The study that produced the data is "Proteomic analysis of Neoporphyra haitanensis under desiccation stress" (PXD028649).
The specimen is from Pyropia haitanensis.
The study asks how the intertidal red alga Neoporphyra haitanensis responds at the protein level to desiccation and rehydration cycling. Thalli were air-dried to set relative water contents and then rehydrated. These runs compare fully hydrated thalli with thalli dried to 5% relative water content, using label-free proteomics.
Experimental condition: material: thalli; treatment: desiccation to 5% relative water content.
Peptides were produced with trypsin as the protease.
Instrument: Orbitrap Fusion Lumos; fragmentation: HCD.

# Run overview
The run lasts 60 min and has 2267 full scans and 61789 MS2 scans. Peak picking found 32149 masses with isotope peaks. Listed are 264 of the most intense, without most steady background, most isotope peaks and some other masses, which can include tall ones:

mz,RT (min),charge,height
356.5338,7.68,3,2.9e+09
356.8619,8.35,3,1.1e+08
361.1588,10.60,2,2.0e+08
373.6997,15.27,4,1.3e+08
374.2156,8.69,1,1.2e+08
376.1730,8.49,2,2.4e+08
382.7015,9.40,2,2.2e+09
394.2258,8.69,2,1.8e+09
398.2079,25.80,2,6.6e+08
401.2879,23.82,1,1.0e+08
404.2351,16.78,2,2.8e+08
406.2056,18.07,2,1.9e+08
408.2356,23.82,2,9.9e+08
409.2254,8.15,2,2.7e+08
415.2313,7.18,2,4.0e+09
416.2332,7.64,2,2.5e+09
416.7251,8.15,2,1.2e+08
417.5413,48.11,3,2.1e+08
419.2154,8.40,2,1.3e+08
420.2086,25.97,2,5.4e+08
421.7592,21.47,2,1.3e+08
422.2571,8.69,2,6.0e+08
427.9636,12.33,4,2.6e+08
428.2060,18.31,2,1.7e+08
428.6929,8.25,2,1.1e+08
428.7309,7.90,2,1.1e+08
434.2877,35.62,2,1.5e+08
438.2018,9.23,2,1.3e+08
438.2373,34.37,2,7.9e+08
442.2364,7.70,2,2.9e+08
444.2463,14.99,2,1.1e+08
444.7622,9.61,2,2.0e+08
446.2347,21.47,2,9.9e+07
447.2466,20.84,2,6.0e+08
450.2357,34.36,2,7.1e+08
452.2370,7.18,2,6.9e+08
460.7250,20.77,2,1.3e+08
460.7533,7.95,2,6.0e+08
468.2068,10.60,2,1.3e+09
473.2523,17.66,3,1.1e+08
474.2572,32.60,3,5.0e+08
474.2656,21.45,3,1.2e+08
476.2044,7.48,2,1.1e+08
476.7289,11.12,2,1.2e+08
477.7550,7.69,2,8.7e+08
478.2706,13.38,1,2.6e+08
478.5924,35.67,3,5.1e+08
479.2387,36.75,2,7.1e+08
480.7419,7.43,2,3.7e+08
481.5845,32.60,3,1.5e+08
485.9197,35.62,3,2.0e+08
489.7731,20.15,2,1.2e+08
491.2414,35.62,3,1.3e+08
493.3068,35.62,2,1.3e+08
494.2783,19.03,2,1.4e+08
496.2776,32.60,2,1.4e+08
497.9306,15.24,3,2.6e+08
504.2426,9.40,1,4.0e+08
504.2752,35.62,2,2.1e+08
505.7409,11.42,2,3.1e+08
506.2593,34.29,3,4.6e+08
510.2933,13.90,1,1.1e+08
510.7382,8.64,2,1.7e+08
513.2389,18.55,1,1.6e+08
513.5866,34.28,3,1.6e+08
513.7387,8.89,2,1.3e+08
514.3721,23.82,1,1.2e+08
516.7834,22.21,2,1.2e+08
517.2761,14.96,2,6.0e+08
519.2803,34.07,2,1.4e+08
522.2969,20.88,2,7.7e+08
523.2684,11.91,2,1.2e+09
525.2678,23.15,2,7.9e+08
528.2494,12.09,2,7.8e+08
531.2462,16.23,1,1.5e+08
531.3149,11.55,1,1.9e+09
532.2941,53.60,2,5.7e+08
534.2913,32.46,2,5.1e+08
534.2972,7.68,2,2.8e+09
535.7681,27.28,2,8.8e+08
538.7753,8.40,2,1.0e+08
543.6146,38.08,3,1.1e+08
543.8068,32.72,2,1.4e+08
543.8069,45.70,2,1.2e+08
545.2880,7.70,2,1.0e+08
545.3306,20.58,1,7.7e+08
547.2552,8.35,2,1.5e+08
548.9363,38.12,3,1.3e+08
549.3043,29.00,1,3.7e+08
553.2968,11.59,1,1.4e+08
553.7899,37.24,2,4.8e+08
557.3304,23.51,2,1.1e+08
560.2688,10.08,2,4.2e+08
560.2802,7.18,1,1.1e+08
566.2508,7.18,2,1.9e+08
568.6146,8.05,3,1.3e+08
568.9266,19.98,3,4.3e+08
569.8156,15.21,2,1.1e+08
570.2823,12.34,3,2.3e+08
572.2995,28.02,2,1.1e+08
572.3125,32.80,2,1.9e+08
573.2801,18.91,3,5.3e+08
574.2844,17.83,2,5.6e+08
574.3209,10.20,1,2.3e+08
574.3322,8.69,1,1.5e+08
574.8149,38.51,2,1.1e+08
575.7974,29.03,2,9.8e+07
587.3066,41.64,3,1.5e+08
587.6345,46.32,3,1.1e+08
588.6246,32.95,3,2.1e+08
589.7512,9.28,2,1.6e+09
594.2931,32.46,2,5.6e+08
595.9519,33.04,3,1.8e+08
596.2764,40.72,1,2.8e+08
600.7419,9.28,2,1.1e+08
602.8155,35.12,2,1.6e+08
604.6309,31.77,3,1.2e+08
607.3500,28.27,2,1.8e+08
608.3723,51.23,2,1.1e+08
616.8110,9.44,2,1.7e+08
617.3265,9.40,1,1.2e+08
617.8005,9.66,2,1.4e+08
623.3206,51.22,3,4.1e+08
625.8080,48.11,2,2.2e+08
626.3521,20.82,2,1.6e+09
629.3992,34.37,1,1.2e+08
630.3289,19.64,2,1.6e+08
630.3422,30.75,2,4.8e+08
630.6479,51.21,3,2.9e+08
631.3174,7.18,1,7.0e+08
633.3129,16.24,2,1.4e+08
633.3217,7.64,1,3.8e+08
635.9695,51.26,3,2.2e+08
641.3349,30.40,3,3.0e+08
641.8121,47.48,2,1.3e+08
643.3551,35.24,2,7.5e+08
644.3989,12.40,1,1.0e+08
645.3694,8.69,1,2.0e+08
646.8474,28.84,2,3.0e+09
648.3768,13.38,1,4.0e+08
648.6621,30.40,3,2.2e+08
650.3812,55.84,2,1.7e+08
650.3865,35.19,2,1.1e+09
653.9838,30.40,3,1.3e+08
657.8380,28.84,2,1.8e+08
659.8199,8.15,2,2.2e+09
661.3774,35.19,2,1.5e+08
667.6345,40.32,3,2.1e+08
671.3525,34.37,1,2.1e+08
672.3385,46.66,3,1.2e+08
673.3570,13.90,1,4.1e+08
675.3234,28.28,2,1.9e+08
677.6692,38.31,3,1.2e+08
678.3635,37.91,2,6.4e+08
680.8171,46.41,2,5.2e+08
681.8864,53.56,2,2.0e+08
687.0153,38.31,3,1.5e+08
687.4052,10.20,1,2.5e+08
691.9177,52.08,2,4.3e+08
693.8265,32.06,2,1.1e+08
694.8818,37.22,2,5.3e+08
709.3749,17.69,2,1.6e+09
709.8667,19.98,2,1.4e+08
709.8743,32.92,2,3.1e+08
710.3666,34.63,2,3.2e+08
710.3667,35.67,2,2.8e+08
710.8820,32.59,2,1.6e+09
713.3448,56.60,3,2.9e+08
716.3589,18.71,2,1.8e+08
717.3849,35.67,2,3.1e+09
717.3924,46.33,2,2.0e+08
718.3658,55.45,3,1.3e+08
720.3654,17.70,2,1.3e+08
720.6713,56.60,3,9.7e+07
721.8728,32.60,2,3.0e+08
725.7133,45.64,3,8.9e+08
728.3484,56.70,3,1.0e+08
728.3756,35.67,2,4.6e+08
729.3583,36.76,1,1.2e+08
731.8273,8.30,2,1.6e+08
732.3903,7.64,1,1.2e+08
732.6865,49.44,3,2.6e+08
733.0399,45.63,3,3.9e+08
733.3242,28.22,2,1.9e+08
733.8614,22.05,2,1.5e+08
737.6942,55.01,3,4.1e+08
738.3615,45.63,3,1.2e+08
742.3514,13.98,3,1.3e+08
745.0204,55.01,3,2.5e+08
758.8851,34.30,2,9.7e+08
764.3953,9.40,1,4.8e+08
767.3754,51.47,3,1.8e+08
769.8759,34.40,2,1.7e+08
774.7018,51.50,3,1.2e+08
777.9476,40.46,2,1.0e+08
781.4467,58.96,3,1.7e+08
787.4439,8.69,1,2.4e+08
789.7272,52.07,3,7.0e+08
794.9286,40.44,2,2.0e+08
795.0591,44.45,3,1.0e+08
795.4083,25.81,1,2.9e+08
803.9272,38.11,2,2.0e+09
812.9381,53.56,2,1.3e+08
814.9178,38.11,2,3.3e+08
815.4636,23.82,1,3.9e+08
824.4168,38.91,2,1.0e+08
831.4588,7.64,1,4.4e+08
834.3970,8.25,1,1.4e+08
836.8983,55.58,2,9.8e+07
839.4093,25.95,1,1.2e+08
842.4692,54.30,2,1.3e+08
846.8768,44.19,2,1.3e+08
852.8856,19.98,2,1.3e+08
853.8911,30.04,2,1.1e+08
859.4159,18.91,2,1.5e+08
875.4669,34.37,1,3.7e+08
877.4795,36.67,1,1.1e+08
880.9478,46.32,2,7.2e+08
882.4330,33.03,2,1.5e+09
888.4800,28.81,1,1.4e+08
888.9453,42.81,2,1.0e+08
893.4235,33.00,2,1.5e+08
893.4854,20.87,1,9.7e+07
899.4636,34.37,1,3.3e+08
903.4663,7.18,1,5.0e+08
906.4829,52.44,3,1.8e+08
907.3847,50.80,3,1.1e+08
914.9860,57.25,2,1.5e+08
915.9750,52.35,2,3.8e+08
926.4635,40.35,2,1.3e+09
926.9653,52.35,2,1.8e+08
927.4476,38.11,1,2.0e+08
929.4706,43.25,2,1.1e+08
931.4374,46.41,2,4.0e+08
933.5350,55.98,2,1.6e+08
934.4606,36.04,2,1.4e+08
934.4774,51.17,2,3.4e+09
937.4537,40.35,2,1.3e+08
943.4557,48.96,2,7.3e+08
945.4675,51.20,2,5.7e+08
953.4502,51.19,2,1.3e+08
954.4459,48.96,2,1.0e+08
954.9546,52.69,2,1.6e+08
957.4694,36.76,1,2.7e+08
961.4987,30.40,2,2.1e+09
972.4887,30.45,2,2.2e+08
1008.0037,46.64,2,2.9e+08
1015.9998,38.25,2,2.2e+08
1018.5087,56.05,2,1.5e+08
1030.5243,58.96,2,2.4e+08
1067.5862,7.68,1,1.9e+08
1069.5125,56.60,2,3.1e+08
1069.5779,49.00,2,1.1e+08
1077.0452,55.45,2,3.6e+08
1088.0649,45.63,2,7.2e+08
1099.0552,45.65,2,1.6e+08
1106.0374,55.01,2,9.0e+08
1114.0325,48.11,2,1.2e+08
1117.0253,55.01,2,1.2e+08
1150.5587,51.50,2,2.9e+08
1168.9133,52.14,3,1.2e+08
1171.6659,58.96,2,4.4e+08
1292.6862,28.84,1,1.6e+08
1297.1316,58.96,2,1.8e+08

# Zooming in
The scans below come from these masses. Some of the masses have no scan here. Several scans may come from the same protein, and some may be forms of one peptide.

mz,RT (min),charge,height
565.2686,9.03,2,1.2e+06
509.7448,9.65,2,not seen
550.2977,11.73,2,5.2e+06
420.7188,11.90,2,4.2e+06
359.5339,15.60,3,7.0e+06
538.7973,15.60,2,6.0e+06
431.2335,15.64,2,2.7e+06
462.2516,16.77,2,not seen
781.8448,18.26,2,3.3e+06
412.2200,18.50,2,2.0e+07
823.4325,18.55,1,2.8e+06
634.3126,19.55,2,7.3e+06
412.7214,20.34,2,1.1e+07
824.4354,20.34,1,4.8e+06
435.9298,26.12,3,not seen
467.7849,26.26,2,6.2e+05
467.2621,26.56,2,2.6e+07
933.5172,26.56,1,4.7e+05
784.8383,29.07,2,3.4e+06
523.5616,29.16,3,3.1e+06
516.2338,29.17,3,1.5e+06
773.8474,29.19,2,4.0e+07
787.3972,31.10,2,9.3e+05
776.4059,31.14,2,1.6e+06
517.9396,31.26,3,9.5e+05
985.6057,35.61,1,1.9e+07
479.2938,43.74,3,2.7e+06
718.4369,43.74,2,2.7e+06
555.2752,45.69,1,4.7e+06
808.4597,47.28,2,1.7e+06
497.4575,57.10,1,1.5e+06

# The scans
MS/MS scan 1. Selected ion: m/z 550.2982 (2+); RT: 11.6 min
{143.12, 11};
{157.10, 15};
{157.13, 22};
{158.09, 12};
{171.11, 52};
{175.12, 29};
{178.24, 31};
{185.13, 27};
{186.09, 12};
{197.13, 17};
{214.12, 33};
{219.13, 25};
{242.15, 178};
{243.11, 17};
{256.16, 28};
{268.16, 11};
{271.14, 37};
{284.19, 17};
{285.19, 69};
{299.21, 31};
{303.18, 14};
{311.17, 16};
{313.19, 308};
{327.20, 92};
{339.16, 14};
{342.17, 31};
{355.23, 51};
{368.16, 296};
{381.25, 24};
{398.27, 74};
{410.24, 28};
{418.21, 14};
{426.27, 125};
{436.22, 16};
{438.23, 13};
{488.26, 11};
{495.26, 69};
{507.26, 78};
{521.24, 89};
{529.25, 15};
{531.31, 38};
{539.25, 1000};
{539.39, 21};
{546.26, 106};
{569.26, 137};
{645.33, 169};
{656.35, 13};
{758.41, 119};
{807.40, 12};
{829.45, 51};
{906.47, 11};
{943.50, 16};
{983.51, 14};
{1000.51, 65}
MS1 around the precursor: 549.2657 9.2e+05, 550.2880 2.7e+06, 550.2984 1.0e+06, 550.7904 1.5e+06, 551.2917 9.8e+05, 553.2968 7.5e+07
Labelled peaks: 175.12: y1 +R; 546.26: y4 +EQN; 645.33: y5 +V; 758.41: y6 +L; 829.45: y7 +A; 943.50: y8 +N; 1000.51: y9 +G; 157.10: b2 +VG; 271.14: b3 +N; 342.17: b4 +A; 158.09: y1-NH3; 529.25: y4-NH3; 983.51: y9-NH3; 438.23: b5-NH3
Ranking: {"VGNALVEQNR": "confident"}

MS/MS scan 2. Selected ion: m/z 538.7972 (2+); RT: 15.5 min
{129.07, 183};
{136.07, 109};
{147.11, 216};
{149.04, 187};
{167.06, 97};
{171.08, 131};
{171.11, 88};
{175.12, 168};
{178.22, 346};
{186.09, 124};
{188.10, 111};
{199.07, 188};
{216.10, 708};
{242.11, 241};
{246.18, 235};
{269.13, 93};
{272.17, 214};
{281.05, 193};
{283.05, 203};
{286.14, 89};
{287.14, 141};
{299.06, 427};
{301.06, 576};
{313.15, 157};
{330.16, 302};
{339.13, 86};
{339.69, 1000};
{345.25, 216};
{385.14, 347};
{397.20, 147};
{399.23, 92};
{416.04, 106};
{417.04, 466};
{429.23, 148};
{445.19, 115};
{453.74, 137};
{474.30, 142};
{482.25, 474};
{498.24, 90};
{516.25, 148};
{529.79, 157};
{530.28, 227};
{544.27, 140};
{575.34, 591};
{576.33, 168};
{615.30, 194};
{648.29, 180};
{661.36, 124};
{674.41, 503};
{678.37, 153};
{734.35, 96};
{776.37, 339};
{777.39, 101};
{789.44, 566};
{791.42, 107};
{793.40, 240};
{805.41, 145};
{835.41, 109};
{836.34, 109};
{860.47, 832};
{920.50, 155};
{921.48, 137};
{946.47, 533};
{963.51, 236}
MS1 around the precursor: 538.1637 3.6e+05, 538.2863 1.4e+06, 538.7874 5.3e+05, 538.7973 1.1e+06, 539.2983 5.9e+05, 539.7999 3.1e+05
Labelled peaks: 175.12: y1 +R; 272.17: y2 +P; 678.37: y5 +YSR; 339.69: y5(2+); 793.40: y6 +D; 397.20: y6(2+); 453.74: y7(2+) +I; 963.51: y8 +G; 482.25: y8(2+); 171.11: b2 +IG; 805.41: b7; 776.37: y6-NH3; 946.47: y8-NH3; 529.79: parent-H2O(2+); 530.28: parent-NH3(2+); 286.14: int GID; 136.07: imm(Y)
Ranking: {"IGIDYSRPR": "confident"}

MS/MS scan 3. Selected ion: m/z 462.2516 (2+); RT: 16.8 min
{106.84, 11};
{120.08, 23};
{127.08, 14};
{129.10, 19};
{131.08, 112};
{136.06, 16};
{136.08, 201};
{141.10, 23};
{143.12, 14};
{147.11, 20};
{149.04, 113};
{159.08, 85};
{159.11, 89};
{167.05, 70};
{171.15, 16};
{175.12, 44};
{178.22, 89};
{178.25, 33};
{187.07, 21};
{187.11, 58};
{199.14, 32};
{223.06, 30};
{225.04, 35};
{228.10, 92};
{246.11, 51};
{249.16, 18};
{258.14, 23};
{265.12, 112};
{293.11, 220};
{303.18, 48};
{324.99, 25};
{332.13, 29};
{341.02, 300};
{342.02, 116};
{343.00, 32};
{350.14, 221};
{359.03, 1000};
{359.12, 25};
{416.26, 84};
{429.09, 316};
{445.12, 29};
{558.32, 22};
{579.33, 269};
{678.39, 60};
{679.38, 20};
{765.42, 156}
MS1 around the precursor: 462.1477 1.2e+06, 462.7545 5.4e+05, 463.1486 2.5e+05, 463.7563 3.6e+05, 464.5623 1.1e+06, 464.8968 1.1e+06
Labelled peaks: 175.12: y1 +R; 303.18: y3 +AG; 416.26: y4 +L; 579.33: y5 +Y; 678.39: y6 +V; 765.42: y7 +S; 159.08: b2 +SA; 246.11: b3 +S; 228.10: b3-H2O; 131.08: a2; 136.08: imm(Y)
Ranking: {"SASVYLAGR": "confident"}

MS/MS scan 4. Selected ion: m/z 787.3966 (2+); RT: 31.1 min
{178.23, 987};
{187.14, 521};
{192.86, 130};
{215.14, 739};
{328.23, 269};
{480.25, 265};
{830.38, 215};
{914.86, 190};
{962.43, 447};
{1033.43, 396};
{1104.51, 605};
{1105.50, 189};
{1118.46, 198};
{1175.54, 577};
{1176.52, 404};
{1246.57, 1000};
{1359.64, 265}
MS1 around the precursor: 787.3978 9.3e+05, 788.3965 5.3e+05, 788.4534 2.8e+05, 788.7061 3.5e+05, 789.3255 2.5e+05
Labelled peaks: 962.43: y10; 1104.51: y12 +AA; 1175.54: y13 +A; 1246.57: y14 +A; 1359.64: y15 +I; 215.14: b2 +TL; 328.23: b3 +I; 187.14: a2
Ranking: {"TLIAAAAASDAYGAGTK with a sodium ion in place of a proton (+21.982 Da) (unlocalised)": "possible"}

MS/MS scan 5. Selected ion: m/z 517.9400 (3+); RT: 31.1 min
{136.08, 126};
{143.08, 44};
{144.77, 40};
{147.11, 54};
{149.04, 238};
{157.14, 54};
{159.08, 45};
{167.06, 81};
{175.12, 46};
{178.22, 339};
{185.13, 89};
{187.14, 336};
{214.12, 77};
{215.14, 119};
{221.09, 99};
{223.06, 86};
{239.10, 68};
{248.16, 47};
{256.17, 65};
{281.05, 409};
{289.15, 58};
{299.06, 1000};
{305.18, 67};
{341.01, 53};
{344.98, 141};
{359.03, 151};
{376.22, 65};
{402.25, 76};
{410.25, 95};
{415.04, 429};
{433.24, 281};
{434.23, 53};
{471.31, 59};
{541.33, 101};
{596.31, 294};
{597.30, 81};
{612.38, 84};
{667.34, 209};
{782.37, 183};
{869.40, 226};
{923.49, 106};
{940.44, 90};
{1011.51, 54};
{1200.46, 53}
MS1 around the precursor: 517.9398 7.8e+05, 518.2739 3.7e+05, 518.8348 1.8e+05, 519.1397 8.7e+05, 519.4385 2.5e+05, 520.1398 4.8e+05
Labelled peaks: 147.11: y1 +K; 248.16: y2 +T; 305.18: y3 +G; 376.22: y4 +A; 433.24: y5 +G; 596.31: y6 +Y; 667.34: y7 +A; 782.37: y8 +D; 869.40: y9 +S; 940.44: y10 +A; 215.14: b2 +TL; 541.33: b6; 612.38: b7 +A; 187.14: a2; 214.12: int AAA; 256.17: int IAA; 136.08: imm(Y)
Ranking: {"TLIAAAAASDAYGAGTK": "confident"}

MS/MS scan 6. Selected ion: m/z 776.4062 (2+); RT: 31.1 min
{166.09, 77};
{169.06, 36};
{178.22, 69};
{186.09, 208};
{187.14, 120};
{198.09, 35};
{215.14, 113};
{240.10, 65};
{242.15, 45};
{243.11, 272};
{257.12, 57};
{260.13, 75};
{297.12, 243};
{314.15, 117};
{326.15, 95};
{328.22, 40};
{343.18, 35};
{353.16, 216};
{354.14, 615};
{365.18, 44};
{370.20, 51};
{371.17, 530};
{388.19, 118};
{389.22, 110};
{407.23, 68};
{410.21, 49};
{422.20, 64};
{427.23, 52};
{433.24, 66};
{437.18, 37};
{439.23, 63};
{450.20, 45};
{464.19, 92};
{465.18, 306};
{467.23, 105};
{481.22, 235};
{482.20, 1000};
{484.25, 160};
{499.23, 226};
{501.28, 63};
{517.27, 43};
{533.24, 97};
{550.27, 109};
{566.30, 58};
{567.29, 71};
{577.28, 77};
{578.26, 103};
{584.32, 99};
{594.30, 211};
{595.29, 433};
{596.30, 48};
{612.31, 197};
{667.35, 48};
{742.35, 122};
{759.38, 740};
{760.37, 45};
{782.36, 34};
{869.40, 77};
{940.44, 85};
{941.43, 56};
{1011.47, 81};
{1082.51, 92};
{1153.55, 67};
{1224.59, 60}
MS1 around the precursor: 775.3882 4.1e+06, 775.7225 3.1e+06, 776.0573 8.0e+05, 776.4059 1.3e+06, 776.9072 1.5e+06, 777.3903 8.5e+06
The same neutral mass as scan 5, in a different charge state and at about the same time. Recurring here: scan 5's b2, y5, y6, y7, y8, y9 and y10.
Labelled peaks: 433.24: y5; 596.30: y6 +Y; 667.35: y7 +A; 782.36: y8 +D; 869.40: y9 +S; 940.44: y10 +A; 1011.47: y11 +A; 1082.51: y12 +A; 1153.55: y13 +A; 577.28: y13(2+); 1224.59: y14 +A; 215.14: b2 +TL; 328.22: b3 +I; 533.24: y12-NH3(2+); 187.14: a2
Ranking: {"TLIAAAAASDAYGAGTK": "probable"}

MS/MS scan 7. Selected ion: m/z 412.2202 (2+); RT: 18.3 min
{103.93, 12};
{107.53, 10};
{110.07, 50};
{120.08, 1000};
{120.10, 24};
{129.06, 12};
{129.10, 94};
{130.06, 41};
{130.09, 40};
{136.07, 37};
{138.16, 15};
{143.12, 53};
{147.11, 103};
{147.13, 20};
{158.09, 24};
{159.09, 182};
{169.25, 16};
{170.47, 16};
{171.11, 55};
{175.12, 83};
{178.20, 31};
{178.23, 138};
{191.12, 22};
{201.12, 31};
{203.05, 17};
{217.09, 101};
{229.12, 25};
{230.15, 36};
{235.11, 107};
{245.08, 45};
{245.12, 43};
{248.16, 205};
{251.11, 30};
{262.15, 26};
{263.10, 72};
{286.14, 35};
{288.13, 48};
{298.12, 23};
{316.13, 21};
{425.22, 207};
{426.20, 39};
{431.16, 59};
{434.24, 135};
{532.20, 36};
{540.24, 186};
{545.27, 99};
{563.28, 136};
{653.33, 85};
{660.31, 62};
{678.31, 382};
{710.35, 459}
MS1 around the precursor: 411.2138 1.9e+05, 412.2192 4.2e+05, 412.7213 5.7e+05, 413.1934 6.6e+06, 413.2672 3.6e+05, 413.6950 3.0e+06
Against scan 2, this peptide measures about 253.15 Da lighter. The peaks in common include scan 2's b2 and y1. Moved by the same mass: scan 2's y5 to 425.22 (y3 here), y6 to 540.24 (y4 here), y8 to 710.35 (y6 here).
Labelled peaks: 175.12: y1 +R; 262.15: y2 +S; 425.22: y3 +Y; 540.24: y4 +D; 653.33: y5 +I; 710.35: y6 +G; 171.11: b2 +IG; 158.09: y1-NH3; 245.12: y2-NH3; 143.12: a2; 286.14: int GID; 136.07: imm(Y)
Ranking: {"IGIDYSR": "confident"}

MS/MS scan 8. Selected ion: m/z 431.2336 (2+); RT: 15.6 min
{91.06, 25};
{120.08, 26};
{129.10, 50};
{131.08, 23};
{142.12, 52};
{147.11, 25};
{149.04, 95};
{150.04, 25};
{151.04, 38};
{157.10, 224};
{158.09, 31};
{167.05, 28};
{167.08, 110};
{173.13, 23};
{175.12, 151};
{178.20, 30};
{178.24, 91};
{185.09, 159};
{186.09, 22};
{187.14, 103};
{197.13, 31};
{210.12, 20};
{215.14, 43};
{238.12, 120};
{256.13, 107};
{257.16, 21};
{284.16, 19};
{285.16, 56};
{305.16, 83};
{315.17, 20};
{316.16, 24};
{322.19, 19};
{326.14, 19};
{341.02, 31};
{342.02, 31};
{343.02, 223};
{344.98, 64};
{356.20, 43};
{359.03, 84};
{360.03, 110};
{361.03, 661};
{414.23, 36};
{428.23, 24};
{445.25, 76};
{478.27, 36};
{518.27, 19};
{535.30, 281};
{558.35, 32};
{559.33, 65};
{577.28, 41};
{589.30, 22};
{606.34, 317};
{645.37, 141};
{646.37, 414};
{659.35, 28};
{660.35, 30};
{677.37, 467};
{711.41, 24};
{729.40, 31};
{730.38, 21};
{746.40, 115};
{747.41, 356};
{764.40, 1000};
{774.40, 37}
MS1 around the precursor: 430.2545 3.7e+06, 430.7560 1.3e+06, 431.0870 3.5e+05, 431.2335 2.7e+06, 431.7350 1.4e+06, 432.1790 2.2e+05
Labelled peaks: 175.12: y1 +R; 322.19: y2 +F; 478.27: y4 +GV; 535.30: y5 +G; 606.34: y6 +A; 677.37: y7 +A; 764.40: y8 +S; 185.09: b2 +PS; 256.13: b3 +A; 158.09: y1-NH3; 305.16: y2-NH3; 518.27: y5-NH3; 589.30: y6-NH3; 660.35: y7-NH3; 167.08: b2-H2O; 238.12: b3-H2O; 157.10: a2; 285.16: int AGGV; 120.08: imm(F)
Ranking: {"PSAAGGVFR": "confident"}

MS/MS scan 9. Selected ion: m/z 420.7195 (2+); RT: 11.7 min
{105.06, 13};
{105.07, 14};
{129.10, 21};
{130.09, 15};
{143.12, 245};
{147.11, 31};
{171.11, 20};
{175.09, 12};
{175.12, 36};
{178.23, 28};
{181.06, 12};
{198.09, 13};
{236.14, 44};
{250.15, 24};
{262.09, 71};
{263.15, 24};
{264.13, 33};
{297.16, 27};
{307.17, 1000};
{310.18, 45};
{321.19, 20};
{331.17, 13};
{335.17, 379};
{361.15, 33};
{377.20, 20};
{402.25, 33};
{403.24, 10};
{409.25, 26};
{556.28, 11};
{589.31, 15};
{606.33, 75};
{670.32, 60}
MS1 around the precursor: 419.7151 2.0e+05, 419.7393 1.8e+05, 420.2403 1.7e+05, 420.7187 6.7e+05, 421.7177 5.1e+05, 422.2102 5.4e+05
Labelled peaks: 147.11: y1 +K; 310.18: y2 +Y; 409.25: y3 +V; 556.28: y4 +M[Oxidation]; 670.32: y5 +N; 171.11: b2 +GI; 129.10: y1-H2O; 130.09: y1-NH3; 606.33: y5-CH4SO; 143.12: a2
Ranking: {"GINM[Oxidation]VYK": "confident"}

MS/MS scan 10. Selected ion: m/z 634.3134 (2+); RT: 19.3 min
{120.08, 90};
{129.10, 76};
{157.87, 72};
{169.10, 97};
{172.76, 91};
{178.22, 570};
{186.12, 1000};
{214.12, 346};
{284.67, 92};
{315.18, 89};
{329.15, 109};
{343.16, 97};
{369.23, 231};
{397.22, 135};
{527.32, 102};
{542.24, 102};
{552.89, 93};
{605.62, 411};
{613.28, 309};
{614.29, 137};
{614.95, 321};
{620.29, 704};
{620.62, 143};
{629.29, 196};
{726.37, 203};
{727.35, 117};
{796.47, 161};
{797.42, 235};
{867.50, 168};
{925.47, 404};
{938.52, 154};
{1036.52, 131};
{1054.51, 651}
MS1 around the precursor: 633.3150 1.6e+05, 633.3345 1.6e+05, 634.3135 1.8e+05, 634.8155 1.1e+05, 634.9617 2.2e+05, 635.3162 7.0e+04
Labelled peaks: no assignments
Ranking: unidentified

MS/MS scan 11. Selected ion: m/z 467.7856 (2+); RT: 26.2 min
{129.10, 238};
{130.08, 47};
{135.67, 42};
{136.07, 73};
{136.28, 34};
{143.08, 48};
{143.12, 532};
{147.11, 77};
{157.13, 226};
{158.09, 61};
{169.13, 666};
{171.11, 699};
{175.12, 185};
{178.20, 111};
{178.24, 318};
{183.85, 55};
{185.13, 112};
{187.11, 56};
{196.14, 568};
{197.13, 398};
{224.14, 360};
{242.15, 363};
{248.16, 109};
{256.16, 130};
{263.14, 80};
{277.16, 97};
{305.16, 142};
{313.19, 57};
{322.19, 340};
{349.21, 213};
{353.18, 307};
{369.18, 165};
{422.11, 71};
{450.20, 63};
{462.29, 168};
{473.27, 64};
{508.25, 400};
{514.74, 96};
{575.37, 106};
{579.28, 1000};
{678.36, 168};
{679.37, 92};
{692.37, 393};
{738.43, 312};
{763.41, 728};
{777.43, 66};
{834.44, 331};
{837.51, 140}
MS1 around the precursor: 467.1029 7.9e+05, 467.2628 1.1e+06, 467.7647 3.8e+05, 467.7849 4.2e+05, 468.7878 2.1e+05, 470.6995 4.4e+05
Labelled peaks: 147.11: y1 +K; 248.16: y2 +T; 349.21: y3 +T; 462.29: y4 +I; 575.37: y5 +I; 738.43: y6 +Y; 837.51: y7 +V; 197.13: b2 +PV; 473.27: b4 +YI; 129.10: y1-H2O; 130.08: y1-NH3; 169.13: a2; 136.07: imm(Y)
Ranking: {"PVYIITTK": "confident"}

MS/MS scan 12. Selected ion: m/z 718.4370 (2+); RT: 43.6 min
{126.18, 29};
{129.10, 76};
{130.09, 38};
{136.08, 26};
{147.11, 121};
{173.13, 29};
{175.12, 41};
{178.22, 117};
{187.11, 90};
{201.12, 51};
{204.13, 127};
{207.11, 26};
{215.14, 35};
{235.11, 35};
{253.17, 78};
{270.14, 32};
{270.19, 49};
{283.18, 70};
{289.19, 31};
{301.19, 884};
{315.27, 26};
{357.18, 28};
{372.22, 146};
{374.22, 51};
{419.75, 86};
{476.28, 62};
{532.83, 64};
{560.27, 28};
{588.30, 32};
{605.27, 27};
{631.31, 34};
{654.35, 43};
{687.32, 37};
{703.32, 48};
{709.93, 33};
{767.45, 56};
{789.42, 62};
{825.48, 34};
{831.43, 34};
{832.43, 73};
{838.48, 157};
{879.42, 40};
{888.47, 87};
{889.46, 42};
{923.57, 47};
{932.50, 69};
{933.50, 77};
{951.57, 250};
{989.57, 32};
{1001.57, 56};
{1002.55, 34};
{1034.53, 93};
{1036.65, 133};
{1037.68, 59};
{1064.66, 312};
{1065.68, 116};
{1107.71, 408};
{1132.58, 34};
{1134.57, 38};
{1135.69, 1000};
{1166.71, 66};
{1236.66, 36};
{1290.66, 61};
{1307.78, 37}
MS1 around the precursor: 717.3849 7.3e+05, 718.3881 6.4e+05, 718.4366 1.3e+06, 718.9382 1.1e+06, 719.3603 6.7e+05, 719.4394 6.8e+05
Labelled peaks: 147.11: y1 +K; 204.13: y2 +G; 301.19: y3 +P; 372.22: y4 +A; 1166.71: y12; 270.19: b2 +LR; 767.45: b7; 838.48: b8 +A; 419.75: b8(2+); 951.57: b9 +L; 476.28: b9(2+); 1064.66: b10 +L; 532.83: b10(2+); 1135.69: b11 +A; 129.10: y1-H2O; 130.09: y1-NH3; 187.11: y2-NH3; 283.18: y3-H2O; 253.17: b2-NH3; 923.57: a9; 1036.65: a10; 709.93: parent-NH3(2+); 215.14: int TL
Ranking: {"LRPGTLEALLAPGK": "confident"}

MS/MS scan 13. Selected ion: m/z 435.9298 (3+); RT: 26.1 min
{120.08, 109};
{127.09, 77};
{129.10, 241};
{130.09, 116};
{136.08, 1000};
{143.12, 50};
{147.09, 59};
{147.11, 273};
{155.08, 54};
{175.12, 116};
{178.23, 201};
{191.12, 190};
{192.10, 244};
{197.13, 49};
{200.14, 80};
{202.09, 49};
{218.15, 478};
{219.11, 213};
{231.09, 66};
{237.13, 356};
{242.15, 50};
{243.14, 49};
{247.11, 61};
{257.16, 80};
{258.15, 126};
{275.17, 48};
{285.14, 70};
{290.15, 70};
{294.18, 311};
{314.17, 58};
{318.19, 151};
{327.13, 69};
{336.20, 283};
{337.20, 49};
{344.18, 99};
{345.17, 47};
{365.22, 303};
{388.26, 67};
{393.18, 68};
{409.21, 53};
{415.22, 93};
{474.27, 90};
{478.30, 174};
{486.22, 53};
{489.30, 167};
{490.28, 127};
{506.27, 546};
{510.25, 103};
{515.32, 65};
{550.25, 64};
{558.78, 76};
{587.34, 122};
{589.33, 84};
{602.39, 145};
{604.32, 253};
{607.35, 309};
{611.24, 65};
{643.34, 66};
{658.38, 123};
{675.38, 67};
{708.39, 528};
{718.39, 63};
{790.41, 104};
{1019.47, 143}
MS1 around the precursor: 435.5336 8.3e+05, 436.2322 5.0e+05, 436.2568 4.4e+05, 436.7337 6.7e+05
Labelled peaks: 147.11: y1 +K; 275.17: y2 +Q; 388.26: y3 +L; 489.30: y4 +T; 602.39: y5 +L; 336.20: b3 +HVV; 490.28: b5 +PG; 604.32: b6 +N; 129.10: y1-H2O; 130.09: y1-NH3; 257.16: y2-H2O; 258.15: y2-NH3; 318.19: b3-H2O
Ranking: {"HVVPGNVLTLQK at M+1": "confident"}

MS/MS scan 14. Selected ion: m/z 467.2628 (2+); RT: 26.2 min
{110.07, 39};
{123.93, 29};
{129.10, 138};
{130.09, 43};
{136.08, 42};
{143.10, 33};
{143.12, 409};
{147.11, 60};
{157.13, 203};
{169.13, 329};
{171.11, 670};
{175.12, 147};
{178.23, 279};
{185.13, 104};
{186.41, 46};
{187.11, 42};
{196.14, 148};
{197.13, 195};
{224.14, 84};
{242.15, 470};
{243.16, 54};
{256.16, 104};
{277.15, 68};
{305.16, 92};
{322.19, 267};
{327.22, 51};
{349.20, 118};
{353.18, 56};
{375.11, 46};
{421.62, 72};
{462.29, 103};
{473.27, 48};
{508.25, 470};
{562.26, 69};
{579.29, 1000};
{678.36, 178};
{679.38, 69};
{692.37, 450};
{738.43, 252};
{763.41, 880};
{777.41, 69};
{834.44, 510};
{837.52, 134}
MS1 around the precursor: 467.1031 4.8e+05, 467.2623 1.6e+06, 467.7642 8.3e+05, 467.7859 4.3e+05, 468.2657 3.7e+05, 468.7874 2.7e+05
Labelled peaks: 175.12: y1 +R; 322.19: y2 +F; 508.25: y4 +GE; 579.29: y5 +A; 692.37: y6 +L; 763.41: y7 +A; 834.44: y8 +A; 171.11: b2 +VA; 242.15: b3 +A; 305.16: y2-NH3; 562.26: y5-NH3; 224.14: b3-H2O; 143.12: a2; 157.13: int AL-CO; 185.13: int AL; 256.16: int AAL
Ranking: {"VAALAGEFR": "confident"}

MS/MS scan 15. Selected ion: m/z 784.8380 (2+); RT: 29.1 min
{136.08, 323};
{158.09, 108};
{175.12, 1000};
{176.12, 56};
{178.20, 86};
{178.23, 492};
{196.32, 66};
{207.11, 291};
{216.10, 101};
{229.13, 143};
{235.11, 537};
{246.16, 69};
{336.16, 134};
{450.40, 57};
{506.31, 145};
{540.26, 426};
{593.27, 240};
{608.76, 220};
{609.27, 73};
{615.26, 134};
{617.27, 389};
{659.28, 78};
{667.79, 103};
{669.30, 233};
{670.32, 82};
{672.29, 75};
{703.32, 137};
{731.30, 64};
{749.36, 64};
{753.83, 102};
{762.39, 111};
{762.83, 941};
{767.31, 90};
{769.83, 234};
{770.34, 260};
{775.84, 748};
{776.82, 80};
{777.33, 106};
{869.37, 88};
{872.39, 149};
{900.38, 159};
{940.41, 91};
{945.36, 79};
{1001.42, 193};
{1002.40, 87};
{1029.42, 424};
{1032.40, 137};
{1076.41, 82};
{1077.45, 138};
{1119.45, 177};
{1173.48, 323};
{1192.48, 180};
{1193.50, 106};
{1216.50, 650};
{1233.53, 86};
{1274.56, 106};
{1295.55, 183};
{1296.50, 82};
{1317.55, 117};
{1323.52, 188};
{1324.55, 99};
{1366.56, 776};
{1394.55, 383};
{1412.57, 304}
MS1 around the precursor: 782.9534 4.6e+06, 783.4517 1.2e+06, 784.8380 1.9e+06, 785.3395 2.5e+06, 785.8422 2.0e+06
Labelled peaks: 175.12: y1 +R; 246.16: y2 +A; 540.26: y4 +YM; 669.30: y5 +E; 1233.53: y11; 617.27: y11(2+); 667.79: y12(2+) +T; 235.11: b2 +YA; 336.16: b3 +T; 749.36: b8; 900.38: b9 +E[Cation:Na]; 1029.42: b10 +E; 1192.48: b11 +Y; 1323.52: b12 +M; 1394.55: b13 +A; 158.09: y1-NH3; 229.13: y2-NH3; 945.36: y8-NH3; 1032.40: y9-NH3; 1119.45: y10-NH3; 1216.50: y11-NH3; 608.76: y11-NH3(2+); 1317.55: y12-NH3; 659.28: y12-NH3(2+); 207.11: a2; 1001.42: a10; 1366.56: a13; 775.84: parent-H2O(2+); 136.08: imm(Y); 176.12: y1 13C
Ranking: {"YATPSSAAEEYMAR and a sodium ion in place of a proton (+21.982 Da), position not fixed by the fragments": "probable"}

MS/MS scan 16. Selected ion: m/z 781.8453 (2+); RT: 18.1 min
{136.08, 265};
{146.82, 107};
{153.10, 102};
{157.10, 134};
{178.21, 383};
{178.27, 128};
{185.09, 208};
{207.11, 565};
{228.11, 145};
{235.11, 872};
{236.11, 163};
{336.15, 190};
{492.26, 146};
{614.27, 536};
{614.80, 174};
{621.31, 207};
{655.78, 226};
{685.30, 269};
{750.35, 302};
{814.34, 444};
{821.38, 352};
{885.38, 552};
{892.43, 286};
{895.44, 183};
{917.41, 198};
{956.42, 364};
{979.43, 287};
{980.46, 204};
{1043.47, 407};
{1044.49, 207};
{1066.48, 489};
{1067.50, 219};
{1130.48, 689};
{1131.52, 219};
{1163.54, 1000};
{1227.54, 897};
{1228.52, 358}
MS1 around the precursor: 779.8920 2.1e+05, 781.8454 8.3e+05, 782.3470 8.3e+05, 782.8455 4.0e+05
Against scan 15, the neutral mass is about 5.99 Da lighter. The peaks in common include scan 15's b2 and b3. Moved by the same mass, divided by the ion's charge: that scan's y11 to 1227.54, y11(2+) to 614.27.
Labelled peaks: 685.30: y5; 814.34: y6 +E; 885.38: y7 +A; 956.42: y8 +A; 1130.48: y10 +SS; 1227.54: y11 +P; 614.27: y11(2+); 235.11: b2 +YA; 336.15: b3 +T; 821.38: y7-CH4SO; 1066.48: y10-CH4SO; 1163.54: y11-CH4SO; 207.11: a2; 157.10: int PS-CO; 185.09: int PS; 136.08: imm(Y)
Ranking: {"YATPSSAAEEYM[Oxidation]AR": "confident"}

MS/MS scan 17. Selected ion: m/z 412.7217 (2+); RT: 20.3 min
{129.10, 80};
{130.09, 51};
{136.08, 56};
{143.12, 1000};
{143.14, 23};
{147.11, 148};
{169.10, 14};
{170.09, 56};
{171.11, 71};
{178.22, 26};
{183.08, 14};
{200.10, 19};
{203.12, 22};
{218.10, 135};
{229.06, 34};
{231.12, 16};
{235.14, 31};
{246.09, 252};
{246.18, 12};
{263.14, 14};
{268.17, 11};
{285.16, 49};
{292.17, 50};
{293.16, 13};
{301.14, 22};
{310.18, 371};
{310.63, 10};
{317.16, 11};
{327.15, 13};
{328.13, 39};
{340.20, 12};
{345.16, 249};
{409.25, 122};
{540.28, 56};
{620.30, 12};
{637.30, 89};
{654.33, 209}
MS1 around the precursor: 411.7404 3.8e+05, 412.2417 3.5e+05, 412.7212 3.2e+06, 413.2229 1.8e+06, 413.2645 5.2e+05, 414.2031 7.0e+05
Compared with scan 9, this peptide measures about 16.00 Da lighter. Shared peaks include scan 9's b2, y1, y2 and y3. Shifted by that mass: scan 9's y4 to 540.28, y5 to 654.33.
Labelled peaks: 147.11: y1 +K; 310.18: y2 +Y; 409.25: y3 +V; 540.28: y4 +M; 654.33: y5 +N; 171.11: b2 +GI; 285.16: b3 +N; 129.10: y1-H2O; 130.09: y1-NH3; 292.17: y2-H2O; 637.30: y5-NH3; 143.12: a2; 203.12: int MV-CO; 218.10: int NM-CO; 231.12: int MV; 235.14: int VY-CO; 246.09: int NM; 263.14: int VY; 345.16: int NMV; 136.08: imm(Y)
Ranking: {"GINMVYK": "confident"}

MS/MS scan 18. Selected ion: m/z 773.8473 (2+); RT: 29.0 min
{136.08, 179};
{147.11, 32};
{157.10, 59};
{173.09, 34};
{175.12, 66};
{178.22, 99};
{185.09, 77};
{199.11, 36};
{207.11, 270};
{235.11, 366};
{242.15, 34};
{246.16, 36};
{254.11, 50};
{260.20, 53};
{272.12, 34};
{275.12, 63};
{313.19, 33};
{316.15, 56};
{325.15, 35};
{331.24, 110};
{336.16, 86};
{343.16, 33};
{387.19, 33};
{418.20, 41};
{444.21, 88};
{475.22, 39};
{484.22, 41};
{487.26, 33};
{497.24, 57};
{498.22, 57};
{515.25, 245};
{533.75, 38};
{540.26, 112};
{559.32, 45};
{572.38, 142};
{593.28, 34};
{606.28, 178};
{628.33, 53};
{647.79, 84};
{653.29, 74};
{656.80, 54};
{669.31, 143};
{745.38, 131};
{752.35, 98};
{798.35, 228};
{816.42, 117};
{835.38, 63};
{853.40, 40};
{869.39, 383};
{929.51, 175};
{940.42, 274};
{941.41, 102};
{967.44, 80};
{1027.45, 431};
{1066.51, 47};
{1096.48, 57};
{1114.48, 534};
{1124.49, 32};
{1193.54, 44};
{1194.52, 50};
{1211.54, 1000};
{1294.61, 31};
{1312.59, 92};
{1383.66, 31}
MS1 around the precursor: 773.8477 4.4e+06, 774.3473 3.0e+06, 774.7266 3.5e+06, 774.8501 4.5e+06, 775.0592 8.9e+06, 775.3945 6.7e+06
Compared with scan 16, the neutral mass is about 16.00 Da lighter. Recurring here: that scan's b2 and b3. Moved by the same mass: that scan's y5 to 669.31, y6 to 798.35, y7 to 869.39, y8 to 940.42, y10 to 1114.48.
Labelled peaks: 175.12: y1 +R; 246.16: y2 +A; 540.26: y4 +YM; 669.31: y5 +E; 798.35: y6 +E; 869.39: y7 +A; 940.42: y8 +A; 1027.45: y9 +S; 1114.48: y10 +S; 1211.54: y11 +P; 606.28: y11(2+); 1312.59: y12 +T; 656.80: y12(2+); 235.11: b2 +YA; 336.16: b3 +T; 1096.48: y10-H2O; 1194.52: y11-NH3; 647.79: y12-H2O(2+); 207.11: a2; 157.10: int PS-CO; 173.09: int AT; 185.09: int PS; 199.11: int TP; 254.11: int PSS-H2O; 272.12: int PSS; 343.16: int PSSA; 136.08: imm(Y)
Ranking: {"YATPSSAAEEYMAR": "confident"}
Likely co-fragmented peptide: HHNTYVTNVNNVLAGENGGALK [z=3] - 147.11: y1; 260.20: y2; 331.24: y3; 559.32: y6; 745.38: y8; 752.35: b6; 816.42: y9; 853.40: b7; 929.51: y10; 967.44: b8; 1066.51: b9

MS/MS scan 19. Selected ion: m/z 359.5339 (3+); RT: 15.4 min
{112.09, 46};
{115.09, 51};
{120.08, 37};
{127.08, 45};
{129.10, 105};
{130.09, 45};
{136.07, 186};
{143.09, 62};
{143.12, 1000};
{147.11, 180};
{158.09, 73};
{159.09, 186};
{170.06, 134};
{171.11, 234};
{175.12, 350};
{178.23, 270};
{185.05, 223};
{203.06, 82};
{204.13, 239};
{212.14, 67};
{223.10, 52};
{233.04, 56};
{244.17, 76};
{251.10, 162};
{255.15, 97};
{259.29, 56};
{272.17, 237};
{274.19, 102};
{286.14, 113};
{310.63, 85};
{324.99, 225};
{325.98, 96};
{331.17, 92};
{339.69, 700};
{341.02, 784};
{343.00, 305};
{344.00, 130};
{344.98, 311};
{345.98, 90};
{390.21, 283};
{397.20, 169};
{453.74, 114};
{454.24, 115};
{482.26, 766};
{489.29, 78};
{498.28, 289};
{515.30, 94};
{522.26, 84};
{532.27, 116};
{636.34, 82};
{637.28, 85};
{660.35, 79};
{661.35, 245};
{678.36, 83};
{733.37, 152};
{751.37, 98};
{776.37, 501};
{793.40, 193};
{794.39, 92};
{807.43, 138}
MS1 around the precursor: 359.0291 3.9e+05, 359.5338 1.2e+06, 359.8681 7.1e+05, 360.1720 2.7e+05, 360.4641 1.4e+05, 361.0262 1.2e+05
Same neutral mass as scan 2, in a different charge state and at about the same time. The peaks in common include scan 2's y1, y2, y5, y5(2+), y6, y6(2+), y7(2+) and y8(2+).
Labelled peaks: 175.12: y1 +R; 272.17: y2 +P; 515.30: y4 +SR; 678.36: y5 +Y; 339.69: y5(2+); 793.40: y6 +D; 397.20: y6(2+); 453.74: y7(2+) +I; 482.26: y8(2+) +G; 171.11: b2 +IG; 158.09: y1-NH3; 255.15: y2-NH3; 498.28: y4-NH3; 660.35: y5-H2O; 661.35: y5-NH3; 331.17: y5-NH3(2+); 776.37: y6-NH3; 143.12: a2; 251.10: int YS; 286.14: int GID; 112.09: imm(R-NH3); 136.07: imm(Y); 454.24: y7(2+) 13C
Ranking: {"IGIDYSRPR": "confident"}

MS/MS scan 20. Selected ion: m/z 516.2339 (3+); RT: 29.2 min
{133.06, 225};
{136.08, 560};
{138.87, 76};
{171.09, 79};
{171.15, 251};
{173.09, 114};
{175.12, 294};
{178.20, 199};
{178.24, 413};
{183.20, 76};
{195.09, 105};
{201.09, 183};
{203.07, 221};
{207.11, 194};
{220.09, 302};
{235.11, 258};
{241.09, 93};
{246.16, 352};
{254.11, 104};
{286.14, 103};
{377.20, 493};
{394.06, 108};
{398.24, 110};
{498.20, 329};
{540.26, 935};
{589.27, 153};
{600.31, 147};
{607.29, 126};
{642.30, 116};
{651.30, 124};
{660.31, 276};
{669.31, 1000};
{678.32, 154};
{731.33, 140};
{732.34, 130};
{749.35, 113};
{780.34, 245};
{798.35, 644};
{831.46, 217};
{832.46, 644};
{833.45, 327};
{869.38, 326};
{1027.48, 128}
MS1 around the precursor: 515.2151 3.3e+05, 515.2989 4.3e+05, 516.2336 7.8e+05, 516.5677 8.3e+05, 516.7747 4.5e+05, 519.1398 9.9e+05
The same neutral mass as scan 18, at another charge and at about the same time. The peaks in common include that scan's b2, y1, y2, y4, y5, y6 and y7.
Labelled peaks: 175.12: y1 +R; 246.16: y2 +A; 377.20: y3 +M; 540.26: y4 +Y; 669.31: y5 +E; 798.35: y6 +E; 869.38: y7 +A; 235.11: b2 +YA; 678.32: b7; 749.35: b8 +A; 651.30: y5-H2O; 780.34: y6-H2O; 589.27: b6-H2O; 660.31: b7-H2O; 731.33: b8-H2O; 207.11: a2; 173.09: int AT; 201.09: int AE; 286.14: int TPS; 136.08: imm(Y)
Ranking: {"YATPSSAAEEYMAR": "confident"}

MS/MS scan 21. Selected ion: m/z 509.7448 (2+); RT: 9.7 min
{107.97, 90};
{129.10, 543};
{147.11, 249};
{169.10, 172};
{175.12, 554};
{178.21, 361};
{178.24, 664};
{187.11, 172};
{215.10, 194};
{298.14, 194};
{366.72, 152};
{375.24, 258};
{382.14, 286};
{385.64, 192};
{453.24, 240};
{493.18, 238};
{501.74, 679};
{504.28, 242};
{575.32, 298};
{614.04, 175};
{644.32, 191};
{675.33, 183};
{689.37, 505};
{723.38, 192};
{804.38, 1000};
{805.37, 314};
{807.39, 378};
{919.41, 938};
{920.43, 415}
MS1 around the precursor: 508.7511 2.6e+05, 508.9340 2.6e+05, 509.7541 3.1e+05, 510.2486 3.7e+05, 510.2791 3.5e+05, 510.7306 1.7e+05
Labelled peaks: 175.12: y1 +R; 375.24: y3 +SI; 504.28: y4 +E; 575.32: y5 +A; 689.37: y6 +N; 804.38: y7 +D; 919.41: y8 +D; 215.10: b2 +VD; 187.11: a2
Ranking: {"VDDNAESIR": "confident"}

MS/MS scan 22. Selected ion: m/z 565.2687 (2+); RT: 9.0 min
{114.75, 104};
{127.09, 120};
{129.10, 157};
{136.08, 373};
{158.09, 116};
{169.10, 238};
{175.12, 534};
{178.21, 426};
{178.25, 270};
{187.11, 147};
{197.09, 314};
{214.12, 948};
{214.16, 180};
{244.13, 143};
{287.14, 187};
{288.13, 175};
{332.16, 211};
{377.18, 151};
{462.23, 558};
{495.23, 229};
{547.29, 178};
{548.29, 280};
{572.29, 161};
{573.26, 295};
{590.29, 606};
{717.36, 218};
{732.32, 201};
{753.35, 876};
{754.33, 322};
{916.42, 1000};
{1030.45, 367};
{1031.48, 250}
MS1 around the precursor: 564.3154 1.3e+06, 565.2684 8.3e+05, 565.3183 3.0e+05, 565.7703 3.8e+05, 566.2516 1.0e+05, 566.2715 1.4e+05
Labelled peaks: 462.23: y4; 590.29: y5 +Q; 753.35: y6 +Y; 916.42: y7 +Y; 1030.45: y8 +N; 214.12: b2 +VN; 377.18: b3 +Y; 129.10: y1-H2O; 244.13: y2-NH3; 572.29: y5-H2O; 573.26: y5-NH3; 287.14: y5-NH3(2+); 197.09: b2-NH3; 136.08: imm(Y)
Ranking: {"VNYYQSNNK": "confident"}

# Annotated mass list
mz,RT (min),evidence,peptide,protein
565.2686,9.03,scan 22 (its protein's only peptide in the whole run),VNYYQSNNK,ycf54 (rests on one peptide)
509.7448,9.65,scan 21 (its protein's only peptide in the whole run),VDDNAESIR,Uncharacterized protein (A0ACC3BSY9) (rests on one peptide)
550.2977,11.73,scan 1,VGNALVEQNR,Uncharacterized protein (A0ACC3BN86)
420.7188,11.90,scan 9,GINM[Oxidation]VYK,Uncharacterized protein (A0ACC3BIZ8)
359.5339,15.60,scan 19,IGIDYSRPR,Uncharacterized protein (A0ACC3BIZ8)
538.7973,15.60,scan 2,IGIDYSRPR,Uncharacterized protein (A0ACC3BIZ8)
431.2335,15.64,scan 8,PSAAGGVFR,Uncharacterized protein (A0ACC3BIZ8)
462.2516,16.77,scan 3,SASVYLAGR,Uncharacterized protein (A0ACC3BIZ8)
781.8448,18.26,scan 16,YATPSSAAEEYM[Oxidation]AR,Uncharacterized protein (A0ACC3BIZ8)
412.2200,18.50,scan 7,IGIDYSR,Uncharacterized protein (A0ACC3BIZ8)
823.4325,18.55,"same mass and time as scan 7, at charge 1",IGIDYSR,Uncharacterized protein (A0ACC3BIZ8)
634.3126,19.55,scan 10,unknown,-
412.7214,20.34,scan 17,GINMVYK,Uncharacterized protein (A0ACC3BIZ8)
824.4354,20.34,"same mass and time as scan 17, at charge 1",GINMVYK,Uncharacterized protein (A0ACC3BIZ8)
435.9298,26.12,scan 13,HVVPGNVLTLQK at M+1,Uncharacterized protein (A0ACC3BN86)
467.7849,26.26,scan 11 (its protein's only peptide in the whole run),PVYIITTK,Uncharacterized protein (A0ACC3CFE4) (rests on one peptide)
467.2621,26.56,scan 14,VAALAGEFR,Uncharacterized protein (A0ACC3BIZ8)
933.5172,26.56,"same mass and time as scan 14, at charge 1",VAALAGEFR,Uncharacterized protein (A0ACC3BIZ8)
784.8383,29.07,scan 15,YATPSSAAEEYMAR + a sodium ion in place of a proton (+21.982 Da) (site open),Uncharacterized protein (A0ACC3BIZ8)
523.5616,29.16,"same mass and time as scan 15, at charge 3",YATPSSAAEEYMAR + a sodium ion in place of a proton (+21.982 Da) (site open),Uncharacterized protein (A0ACC3BIZ8)
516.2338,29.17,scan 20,YATPSSAAEEYMAR,Uncharacterized protein (A0ACC3BIZ8)
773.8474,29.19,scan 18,YATPSSAAEEYMAR,Uncharacterized protein (A0ACC3BIZ8)
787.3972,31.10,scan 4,TLIAAAAASDAYGAGTK with a sodium ion in place of a proton (+21.982 Da) (unlocalised) (only a guess),"Uncharacterized protein (A0ACC3BN86), if the peptide is right"
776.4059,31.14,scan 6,TLIAAAAASDAYGAGTK,Uncharacterized protein (A0ACC3BN86)
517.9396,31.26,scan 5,TLIAAAAASDAYGAGTK,Uncharacterized protein (A0ACC3BN86)
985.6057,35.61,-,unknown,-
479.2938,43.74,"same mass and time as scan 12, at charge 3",LRPGTLEALLAPGK,Uncharacterized protein (A0ACC3BN86)
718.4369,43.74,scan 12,LRPGTLEALLAPGK,Uncharacterized protein (A0ACC3BN86)
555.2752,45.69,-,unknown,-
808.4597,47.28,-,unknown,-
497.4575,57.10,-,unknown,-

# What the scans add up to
- Scans 1, 5, 6, 12 and 13: 4 peptides of Uncharacterized protein (I4F81_001984, A0ACC3BN86, Pyropia yezoensis). These scans cover residues 69-85, 101-114, 125-136 and 162-171 of its 336 residues. Scan 4 may belong here too.
- Scans 2, 3, 7, 8, 9, 14, 15, 16, 17, 18, 19 and 20: 7 peptides of Uncharacterized protein (I4F81_000496, A0ACC3BIZ8, Pyropia yezoensis). These scans cover residues 56-64, 115-121, 196-204, 214-227, 236-244 and 263-271 of its 320 residues.